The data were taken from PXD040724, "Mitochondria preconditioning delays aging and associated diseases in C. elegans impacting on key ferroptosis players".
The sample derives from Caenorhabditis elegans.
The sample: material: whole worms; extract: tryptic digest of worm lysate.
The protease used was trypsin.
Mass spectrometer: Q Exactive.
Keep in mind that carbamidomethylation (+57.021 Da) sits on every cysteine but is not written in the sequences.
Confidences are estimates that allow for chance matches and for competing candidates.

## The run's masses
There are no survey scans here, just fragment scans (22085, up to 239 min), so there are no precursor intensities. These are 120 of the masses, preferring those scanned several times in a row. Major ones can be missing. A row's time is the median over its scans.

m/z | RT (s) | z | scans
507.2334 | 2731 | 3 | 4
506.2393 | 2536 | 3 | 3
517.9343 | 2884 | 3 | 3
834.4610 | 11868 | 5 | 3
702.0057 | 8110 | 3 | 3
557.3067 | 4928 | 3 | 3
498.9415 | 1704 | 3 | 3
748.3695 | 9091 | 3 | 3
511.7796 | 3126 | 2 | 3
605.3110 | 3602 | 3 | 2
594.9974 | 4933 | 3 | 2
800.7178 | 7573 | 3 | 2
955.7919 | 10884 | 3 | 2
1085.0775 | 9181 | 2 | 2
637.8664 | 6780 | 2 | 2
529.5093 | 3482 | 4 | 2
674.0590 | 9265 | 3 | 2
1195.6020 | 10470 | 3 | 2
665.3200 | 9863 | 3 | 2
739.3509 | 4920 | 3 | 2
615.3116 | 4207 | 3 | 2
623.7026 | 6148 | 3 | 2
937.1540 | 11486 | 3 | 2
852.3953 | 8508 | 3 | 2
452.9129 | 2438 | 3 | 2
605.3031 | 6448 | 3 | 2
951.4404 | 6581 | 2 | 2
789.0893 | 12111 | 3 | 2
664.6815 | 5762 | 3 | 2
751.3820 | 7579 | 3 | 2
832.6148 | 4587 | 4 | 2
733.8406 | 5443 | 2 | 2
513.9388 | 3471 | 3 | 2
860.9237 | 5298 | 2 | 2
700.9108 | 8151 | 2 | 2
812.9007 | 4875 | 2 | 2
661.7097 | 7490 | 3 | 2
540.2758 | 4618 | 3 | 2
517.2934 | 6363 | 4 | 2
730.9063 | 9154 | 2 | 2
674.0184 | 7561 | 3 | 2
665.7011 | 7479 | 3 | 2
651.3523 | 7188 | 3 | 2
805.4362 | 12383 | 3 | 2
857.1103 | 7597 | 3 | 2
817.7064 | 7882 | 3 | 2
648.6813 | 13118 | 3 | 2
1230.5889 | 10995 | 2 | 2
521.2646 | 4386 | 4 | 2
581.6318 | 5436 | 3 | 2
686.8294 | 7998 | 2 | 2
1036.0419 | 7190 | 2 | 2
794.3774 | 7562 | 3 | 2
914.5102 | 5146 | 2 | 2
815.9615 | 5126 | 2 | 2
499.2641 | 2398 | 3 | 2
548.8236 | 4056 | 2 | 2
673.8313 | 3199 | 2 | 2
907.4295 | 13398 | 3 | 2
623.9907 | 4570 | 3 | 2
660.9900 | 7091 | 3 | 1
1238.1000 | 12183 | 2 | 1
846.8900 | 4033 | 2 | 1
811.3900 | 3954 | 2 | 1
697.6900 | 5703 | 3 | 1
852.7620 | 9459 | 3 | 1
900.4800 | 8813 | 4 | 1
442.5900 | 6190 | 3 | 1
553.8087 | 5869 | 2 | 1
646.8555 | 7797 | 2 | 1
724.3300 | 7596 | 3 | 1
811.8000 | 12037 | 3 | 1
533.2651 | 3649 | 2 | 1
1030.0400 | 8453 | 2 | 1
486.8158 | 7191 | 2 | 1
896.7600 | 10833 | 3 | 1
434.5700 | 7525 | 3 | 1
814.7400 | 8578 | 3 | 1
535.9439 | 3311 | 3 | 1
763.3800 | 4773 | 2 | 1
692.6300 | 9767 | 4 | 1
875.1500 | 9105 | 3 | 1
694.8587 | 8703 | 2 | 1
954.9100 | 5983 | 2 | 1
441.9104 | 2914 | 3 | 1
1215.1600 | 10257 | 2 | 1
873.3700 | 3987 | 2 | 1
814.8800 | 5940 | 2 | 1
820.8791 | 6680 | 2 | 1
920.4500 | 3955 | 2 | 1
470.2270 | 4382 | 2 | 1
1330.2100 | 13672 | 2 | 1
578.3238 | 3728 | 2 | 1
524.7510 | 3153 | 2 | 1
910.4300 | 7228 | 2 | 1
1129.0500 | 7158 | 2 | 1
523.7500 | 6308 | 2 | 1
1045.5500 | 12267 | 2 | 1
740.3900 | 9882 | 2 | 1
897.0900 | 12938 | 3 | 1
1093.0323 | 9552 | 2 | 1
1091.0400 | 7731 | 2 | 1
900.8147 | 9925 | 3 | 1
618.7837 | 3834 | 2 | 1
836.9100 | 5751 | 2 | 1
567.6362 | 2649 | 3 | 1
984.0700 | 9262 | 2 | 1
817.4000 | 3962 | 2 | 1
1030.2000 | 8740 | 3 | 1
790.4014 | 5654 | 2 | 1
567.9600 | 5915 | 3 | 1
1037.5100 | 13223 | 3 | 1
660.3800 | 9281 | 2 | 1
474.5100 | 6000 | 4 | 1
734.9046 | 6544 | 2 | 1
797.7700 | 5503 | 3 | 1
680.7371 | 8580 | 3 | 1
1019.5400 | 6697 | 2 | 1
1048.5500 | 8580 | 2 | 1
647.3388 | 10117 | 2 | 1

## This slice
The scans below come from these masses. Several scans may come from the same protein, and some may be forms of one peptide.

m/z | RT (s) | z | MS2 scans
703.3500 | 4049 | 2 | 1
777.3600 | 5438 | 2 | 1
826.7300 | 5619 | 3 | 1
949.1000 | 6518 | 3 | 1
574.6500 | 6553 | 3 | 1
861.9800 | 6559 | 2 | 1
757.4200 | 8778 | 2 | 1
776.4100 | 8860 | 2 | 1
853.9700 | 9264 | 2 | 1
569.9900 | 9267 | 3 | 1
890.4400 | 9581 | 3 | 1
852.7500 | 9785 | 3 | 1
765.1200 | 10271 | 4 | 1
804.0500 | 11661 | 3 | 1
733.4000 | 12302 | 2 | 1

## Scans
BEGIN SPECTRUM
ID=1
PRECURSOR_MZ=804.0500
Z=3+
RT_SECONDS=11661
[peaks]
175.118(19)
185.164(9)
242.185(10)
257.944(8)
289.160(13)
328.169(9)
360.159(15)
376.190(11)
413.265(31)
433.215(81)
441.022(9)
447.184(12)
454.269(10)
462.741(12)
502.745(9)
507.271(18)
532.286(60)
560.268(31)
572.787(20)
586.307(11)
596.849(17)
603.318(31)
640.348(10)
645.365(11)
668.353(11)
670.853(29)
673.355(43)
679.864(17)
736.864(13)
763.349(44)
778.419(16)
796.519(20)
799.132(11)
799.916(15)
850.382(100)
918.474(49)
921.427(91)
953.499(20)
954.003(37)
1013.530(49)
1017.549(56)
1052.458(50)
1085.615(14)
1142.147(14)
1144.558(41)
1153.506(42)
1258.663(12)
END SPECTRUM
Identified fragments: 175.118 -> y1 +R; 289.160 -> y2 +N; 376.190 -> y3 +S; 433.215 -> y4 +G; 532.286 -> y5 +V; 603.318 -> y6 +A; 763.349 -> y7 +C; 850.382 -> y8 +S; 921.427 -> y9 +A; 1052.458 -> y10 +M; 1153.506 -> y11 +T; 447.184 -> b4; 560.268 -> b5 +I; 673.355 -> b6 +L; 1013.530 -> b10; 1144.558 -> b11 +M
Best match: SPFDILPTAAMLTMASCAVGSNR
How sure: 90%
Source protein: Glycogen debranching enzyme (agl-1, O62334)

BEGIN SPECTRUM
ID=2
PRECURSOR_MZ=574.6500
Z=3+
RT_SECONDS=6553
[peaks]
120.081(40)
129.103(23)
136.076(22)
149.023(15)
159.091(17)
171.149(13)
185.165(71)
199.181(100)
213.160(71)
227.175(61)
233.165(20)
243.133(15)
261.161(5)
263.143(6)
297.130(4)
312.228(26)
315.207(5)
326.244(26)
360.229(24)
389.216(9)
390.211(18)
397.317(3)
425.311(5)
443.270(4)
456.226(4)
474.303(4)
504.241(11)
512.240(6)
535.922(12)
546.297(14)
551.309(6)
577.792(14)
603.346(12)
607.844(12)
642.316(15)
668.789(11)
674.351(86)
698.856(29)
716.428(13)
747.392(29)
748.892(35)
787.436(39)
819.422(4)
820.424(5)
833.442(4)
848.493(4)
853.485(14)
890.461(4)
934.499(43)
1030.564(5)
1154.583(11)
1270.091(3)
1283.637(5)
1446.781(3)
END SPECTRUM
Identified fragments: 474.303 -> y4; 603.346 -> y5 +E; 716.428 -> y6 +L; 853.485 -> y7 +H; 1154.583 -> y10 +DGE; 577.792 -> y10^2; 1283.637 -> y11 +E; 642.316 -> y11^2; 698.856 -> y12^2 +L; 227.175 -> b2 +II; 326.244 -> b3 +V; 199.181 -> a2
Best match: IIVLEDGEHLESVIR
How sure: 99%
Source protein: Glycogen debranching enzyme (agl-1, O62334)

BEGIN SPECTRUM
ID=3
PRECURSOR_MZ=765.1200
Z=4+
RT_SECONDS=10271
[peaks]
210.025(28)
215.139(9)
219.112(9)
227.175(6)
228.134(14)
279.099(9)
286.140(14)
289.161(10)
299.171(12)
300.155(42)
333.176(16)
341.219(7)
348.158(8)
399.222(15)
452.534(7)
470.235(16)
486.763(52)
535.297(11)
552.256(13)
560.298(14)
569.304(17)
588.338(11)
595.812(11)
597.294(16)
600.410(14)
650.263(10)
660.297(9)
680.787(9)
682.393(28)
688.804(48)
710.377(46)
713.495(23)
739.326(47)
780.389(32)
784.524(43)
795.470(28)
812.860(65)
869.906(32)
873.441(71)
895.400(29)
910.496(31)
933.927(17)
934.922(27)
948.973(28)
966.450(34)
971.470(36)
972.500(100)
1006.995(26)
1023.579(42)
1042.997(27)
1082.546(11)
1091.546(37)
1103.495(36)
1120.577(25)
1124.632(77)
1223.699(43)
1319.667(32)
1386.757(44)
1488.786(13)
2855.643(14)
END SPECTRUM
Identified fragments: 289.161 -> y2 +NR; 535.297 -> y4 +FV; 780.389 -> y6 +NM; 895.400 -> y7 +D; 966.450 -> y8 +A; 1103.495 -> y9 +H; 552.256 -> y9^2; 660.297 -> y11^2 +SE; 688.804 -> y12^2 +G; 739.326 -> y13^2 +T; 812.860 -> y14^2 +F; 933.927 -> y16^2 +EL; 1042.997 -> y18^2 +FA; 597.294 -> b5; 710.377 -> b6 +I; 873.441 -> b7 +Y; 972.500 -> b8 +V; 486.763 -> b8^2; 560.298 -> b9^2 +F; 595.812 -> b10^2 +A; 1319.667 -> b11 +E; 569.304 -> a5; 219.112 -> internal FA
Best match: EVRPDIYVFAELFTGSEHADNMFVNR via the M+1 peak
How sure: 99%
Source protein: Glycogen debranching enzyme (agl-1, O62334)

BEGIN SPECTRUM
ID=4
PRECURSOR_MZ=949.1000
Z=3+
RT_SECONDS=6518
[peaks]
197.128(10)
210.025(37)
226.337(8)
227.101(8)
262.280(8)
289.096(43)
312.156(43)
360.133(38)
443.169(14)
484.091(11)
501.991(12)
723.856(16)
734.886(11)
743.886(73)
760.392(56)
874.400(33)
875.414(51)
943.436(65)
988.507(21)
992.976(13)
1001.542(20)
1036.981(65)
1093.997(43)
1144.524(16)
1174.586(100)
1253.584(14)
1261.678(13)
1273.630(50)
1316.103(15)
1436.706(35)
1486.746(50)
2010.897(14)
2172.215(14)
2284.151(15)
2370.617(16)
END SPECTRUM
Identified fragments: 723.856 -> y11^2; 874.400 -> y14^2 +GED; 1036.981 -> y17^2 +PLD; 1093.997 -> y18^2 +N; 1144.524 -> y19^2 +T; 943.436 -> precursor-17^3
Best match: QSSGPTTNPLDGEDVEIEQDLECRR
How sure: 60%
Could also be: another sequence or form (prob. 40%)
Source protein: Glycogen debranching enzyme (agl-1, O62334), if the peptide is right
Apparently also in the isolation window: CQATYVWIDGTGEQLR (2+, m/z 948.95): 289.096 -> b2; 360.133 -> b3; 760.392 -> y7; 988.507 -> y9; 1174.586 -> y10

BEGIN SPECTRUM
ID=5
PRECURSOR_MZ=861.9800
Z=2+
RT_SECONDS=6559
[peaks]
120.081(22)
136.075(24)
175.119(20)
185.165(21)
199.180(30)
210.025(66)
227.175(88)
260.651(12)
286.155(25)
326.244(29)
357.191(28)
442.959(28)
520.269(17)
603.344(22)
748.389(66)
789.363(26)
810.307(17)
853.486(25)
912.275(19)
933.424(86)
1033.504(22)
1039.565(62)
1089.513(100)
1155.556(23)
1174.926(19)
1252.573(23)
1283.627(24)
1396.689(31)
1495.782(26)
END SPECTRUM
Identified fragments: 175.119 -> y1 +R; 603.344 -> y5; 853.486 -> y7 +HL; 1039.565 -> y9 +GE; 1283.627 -> y11 +ED; 1396.689 -> y12 +L; 1495.782 -> y13 +V; 748.389 -> y13^2; 227.175 -> b2 +II; 326.244 -> b3 +V; 199.180 -> a2
Best match: IIVLEDGEHLESVIR via the M+1 peak
How sure: 99%
Source protein: Glycogen debranching enzyme (agl-1, O62334)

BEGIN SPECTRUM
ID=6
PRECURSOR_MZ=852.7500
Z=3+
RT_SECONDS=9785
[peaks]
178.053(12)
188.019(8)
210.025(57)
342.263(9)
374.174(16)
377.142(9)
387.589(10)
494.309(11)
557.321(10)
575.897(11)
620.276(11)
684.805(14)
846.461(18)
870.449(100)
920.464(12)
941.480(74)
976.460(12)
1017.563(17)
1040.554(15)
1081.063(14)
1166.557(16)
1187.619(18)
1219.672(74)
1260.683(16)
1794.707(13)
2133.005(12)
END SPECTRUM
Identified fragments: 870.449 -> y7; 941.480 -> y8 +A; 1040.554 -> y9 +V; 1187.619 -> y10 +F; 684.805 -> b11^2
Best match: GWNYHQGPEWLFVAGYYLQAR via the M+1 peak
How sure: 60%
Could also be: another sequence or form (prob. 40%)
Source protein: Glycogen debranching enzyme (agl-1, O62334), if the peptide is right

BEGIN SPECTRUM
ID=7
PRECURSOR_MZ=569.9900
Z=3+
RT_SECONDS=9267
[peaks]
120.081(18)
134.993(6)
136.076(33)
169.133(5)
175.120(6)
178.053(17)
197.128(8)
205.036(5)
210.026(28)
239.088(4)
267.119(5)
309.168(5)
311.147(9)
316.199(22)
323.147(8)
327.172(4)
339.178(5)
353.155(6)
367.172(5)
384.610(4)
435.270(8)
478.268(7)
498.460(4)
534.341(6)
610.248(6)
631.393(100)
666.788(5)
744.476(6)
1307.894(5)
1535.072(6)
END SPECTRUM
Identified fragments: 175.120 -> y1 +R; 435.270 -> y3 +FI; 534.341 -> y4 +V; 631.393 -> y5 +P; 316.199 -> y5^2; 744.476 -> y6 +I; 197.128 -> b2-18; 120.081 -> imm. F; 136.076 -> imm. Y
Best match: LTENLASYAIPVFIR via the M+1 peak
How sure: 85%
Could also be: another sequence or form (prob. 15%)
Source protein: Very long-chain fatty acid transport protein (acs-22, Q18916)

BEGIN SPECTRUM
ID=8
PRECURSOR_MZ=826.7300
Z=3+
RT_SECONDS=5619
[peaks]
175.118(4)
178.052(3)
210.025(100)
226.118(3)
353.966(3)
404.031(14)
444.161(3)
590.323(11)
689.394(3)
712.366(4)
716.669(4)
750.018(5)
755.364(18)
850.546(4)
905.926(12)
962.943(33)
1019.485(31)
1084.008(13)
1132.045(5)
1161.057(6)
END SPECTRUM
Identified fragments: 175.118 -> y1 +R; 590.323 -> y6; 689.394 -> y7 +V; 962.943 -> y17^2; 1019.485 -> y18^2 +I; 1132.045 -> y20^2 +PQ; 226.118 -> internal AGP
Best match: SAGPQIDEQMRDEGFQVTAGVSR
How sure: 90%
Source protein: Glycogen debranching enzyme (agl-1, O62334)

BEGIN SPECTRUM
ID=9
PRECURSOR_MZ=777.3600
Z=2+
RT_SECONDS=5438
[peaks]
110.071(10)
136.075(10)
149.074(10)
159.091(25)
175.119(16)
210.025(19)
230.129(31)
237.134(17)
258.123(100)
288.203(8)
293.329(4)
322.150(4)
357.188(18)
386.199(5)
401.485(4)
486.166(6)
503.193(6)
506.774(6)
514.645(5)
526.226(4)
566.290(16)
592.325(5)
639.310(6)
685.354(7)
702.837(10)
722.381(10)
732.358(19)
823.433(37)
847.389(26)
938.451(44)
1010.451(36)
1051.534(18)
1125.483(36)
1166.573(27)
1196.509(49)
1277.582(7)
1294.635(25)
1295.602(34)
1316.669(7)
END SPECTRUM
Identified fragments: 288.203 -> y2 +RI; 566.290 -> y4 +YD; 722.381 -> y6 +GV; 823.433 -> y7 +T; 938.451 -> y8 +D; 1051.534 -> y9 +I; 1166.573 -> y10 +D; 1294.635 -> y11 +Q; 503.193 -> b4; 386.199 -> y3-17; 1277.582 -> y11-17; 639.310 -> y11-17^2; 702.837 -> y12-18^2; 486.166 -> b4-17; 136.075 -> imm. Y
Best match: MQQDIDTGVYDRI
How sure: 90%
Source protein: Very long-chain fatty acid transport protein (acs-22, Q18916)
Apparently also in the isolation window: WAVADYDSNGALDR (2+, m/z 776.85): 175.119 -> y1; 258.123 -> b2; 732.358 -> y7; 847.389 -> y8; 1010.451 -> y9; 1125.483 -> y10; 1196.509 -> y11

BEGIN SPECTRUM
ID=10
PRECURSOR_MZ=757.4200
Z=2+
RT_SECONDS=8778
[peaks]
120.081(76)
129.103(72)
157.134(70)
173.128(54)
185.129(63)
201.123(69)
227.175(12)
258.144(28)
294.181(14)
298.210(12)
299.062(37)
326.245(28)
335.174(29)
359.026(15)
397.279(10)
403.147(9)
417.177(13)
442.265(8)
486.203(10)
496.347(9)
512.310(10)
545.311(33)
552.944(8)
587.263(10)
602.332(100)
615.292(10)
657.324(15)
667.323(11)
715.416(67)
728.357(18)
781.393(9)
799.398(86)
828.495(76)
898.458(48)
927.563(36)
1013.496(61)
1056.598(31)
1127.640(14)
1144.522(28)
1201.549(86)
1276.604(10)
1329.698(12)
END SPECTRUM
Identified fragments: 335.174 -> y3 +GMK; 545.311 -> y5 +PL; 602.332 -> y6 +G; 715.416 -> y7 +L; 828.495 -> y8 +L; 927.563 -> y9 +V; 1056.598 -> y10 +E; 1127.640 -> y11 +A; 1329.698 -> y13 +DS; 185.129 -> b2 +AL; 587.263 -> b6; 129.103 -> y1-18; 781.393 -> b8-18; 157.134 -> a2
Best match: ALDSAEVLLGPLGMK
How sure: 99%
Source protein: Glycogen debranching enzyme (agl-1, O62334)
Apparently also in the isolation window: ISIGMDVAASEFFK (2+, m/z 757.88): 201.123 -> b2; 294.181 -> y2; 657.324 -> y5; 728.357 -> y6; 799.398 -> y7; 898.458 -> y8; 1144.522 -> y10; 1201.549 -> y11

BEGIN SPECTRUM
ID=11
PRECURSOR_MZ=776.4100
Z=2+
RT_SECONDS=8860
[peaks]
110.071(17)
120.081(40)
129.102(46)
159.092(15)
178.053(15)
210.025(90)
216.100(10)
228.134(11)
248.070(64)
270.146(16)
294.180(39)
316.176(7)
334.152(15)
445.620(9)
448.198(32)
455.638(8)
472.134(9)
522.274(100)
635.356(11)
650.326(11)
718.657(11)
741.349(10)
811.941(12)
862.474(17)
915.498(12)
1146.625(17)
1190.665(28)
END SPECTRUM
Identified fragments: 294.180 -> y2 +FK; 522.274 -> y4 +PM; 635.356 -> y5 +L; 862.474 -> y7 +NL; 1190.665 -> y10 +TNI; 248.070 -> b2 +SC; 129.102 -> y1-18; 228.134 -> internal NI; 120.081 -> imm. F
Best match: SCITNINLLPMFK via the M+1 peak
How sure: 99%
Source protein: Very long-chain fatty acid transport protein (acs-22, Q18916)

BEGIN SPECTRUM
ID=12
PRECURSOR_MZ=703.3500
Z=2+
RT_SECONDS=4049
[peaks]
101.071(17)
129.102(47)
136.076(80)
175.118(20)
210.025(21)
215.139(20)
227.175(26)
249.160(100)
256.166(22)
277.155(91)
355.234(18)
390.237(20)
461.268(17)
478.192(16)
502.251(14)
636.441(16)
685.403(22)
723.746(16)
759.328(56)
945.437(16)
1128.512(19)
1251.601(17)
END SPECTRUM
Identified fragments: 502.251 -> y4; 759.328 -> y6 +PC; 277.155 -> b2 +YL; 390.237 -> b3 +L; 461.268 -> b4 +A; 129.102 -> y1-18; 249.160 -> a2; 227.175 -> internal LL; 256.166 -> internal LAA; 136.076 -> imm. Y
Best match: YLLAANPCPEEK via the M+1 peak
How sure: 90%
Source protein: Very long-chain fatty acid transport protein (acs-22, Q18916)

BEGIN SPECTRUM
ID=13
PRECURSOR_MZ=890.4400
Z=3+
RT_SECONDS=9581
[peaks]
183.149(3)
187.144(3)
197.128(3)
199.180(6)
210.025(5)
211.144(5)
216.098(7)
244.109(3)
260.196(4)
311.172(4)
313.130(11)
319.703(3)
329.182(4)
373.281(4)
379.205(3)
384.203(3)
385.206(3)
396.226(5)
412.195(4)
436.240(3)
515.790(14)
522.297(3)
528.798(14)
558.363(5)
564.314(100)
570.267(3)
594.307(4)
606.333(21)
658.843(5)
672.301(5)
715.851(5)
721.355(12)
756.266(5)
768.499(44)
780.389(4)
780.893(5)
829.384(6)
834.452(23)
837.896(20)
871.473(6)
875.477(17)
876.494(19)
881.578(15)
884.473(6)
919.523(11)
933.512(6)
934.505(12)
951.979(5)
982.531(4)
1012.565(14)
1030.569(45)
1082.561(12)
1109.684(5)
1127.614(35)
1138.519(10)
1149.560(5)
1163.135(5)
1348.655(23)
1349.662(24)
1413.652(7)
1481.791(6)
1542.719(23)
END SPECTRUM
Identified fragments: 606.333 -> y5; 721.355 -> y6 +D; 834.452 -> y7 +I; 933.512 -> y8 +V; 1030.569 -> y9 +P; 515.790 -> y9^2; 1127.614 -> y10 +P; 564.314 -> y10^2; 329.182 -> b3 +SLQ; 1082.561 -> b9; 1413.652 -> b12 +SED; 1542.719 -> b13 +E; 1012.565 -> y9-18; 311.172 -> b3-18; 197.128 -> internal PV; 385.206 -> internal VIDG
Best match: SLQQDLHLFSEDEPPVIDGLNFR
How sure: 90%
Source protein: Very long-chain fatty acid transport protein (acs-22, Q18916)

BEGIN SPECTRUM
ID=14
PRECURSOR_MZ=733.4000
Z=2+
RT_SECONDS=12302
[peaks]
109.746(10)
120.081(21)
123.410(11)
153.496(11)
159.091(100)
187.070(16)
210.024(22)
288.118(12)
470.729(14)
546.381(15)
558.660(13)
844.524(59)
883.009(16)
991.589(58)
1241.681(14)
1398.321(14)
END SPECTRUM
Identified fragments: 844.524 -> y7; 991.589 -> y8 +F; 187.070 -> b2 +DA; 288.118 -> b3 +T; 120.081 -> imm. F; 159.091 -> imm. W
Best match: DATWFWLVSIVK via the M+1 peak
How sure: 85%
Could also be: another sequence or form (prob. 15%)
Source protein: Glycogen debranching enzyme (agl-1, O62334)

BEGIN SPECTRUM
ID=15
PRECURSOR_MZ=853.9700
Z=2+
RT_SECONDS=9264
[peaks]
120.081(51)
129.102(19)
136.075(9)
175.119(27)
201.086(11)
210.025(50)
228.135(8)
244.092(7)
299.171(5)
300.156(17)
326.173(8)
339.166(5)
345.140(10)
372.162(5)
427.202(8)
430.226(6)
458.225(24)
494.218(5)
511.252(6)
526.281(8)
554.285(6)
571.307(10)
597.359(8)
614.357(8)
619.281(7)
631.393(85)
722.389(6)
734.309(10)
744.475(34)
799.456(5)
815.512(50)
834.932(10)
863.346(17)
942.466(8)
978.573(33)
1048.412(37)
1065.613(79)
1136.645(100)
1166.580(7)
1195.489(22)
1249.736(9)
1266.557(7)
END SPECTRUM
Identified fragments: 175.119 -> y1 +R; 631.393 -> y5; 744.475 -> y6 +I; 815.512 -> y7 +A; 978.573 -> y8 +Y; 1065.613 -> y9 +S; 1136.645 -> y10 +A; 1249.736 -> y11 +L; 458.225 -> b4; 571.307 -> b5 +L; 326.173 -> b3-18; 554.285 -> b5-17; 430.226 -> a4; 228.135 -> internal NL; 244.092 -> internal EN; 299.171 -> internal NLA; 345.140 -> internal TEN; 120.081 -> imm. F; 136.075 -> imm. Y
Best match: LTENLASYAIPVFIR
How sure: 90%
Source protein: Very long-chain fatty acid transport protein (acs-22, Q18916)

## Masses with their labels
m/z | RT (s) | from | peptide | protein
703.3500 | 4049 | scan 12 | YLLAANPCPEEK via the M+1 peak | acs-22
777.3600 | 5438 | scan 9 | MQQDIDTGVYDRI | acs-22
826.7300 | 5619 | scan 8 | SAGPQIDEQMRDEGFQVTAGVSR | agl-1
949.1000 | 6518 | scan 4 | QSSGPTTNPLDGEDVEIEQDLECRR (uncertain) | agl-1, if the peptide is right
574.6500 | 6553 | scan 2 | IIVLEDGEHLESVIR | agl-1
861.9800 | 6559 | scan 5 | IIVLEDGEHLESVIR via the M+1 peak | agl-1
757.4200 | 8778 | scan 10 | ALDSAEVLLGPLGMK | agl-1
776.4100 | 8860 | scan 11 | SCITNINLLPMFK via the M+1 peak | acs-22
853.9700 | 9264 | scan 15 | LTENLASYAIPVFIR | acs-22
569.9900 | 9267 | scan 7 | LTENLASYAIPVFIR via the M+1 peak | acs-22
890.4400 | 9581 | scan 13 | SLQQDLHLFSEDEPPVIDGLNFR | acs-22
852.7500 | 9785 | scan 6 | GWNYHQGPEWLFVAGYYLQAR via the M+1 peak (uncertain) | agl-1, if the peptide is right
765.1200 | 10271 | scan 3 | EVRPDIYVFAELFTGSEHADNMFVNR via the M+1 peak | agl-1
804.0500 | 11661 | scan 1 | SPFDILPTAAMLTMASCAVGSNR | agl-1
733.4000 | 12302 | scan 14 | DATWFWLVSIVK via the M+1 peak | agl-1

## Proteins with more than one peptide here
- Scans 1, 2, 3, 5, 8, 10 and 14: 6 peptides of Glycogen debranching enzyme (agl-1, O62334). These scans cover residues 9-23, 536-561, 627-649, 1097-1108, 1165-1187 and 1331-1345 of its 1467 residues. Scans 4 and 6 may belong here too.
- Scans 7, 9, 11, 12, 13 and 15: 5 peptides of Very long-chain fatty acid transport protein (acs-22, Q18916). These scans cover residues 182-194, 221-243, 345-356, 579-593 and 643-655 of its 655 residues.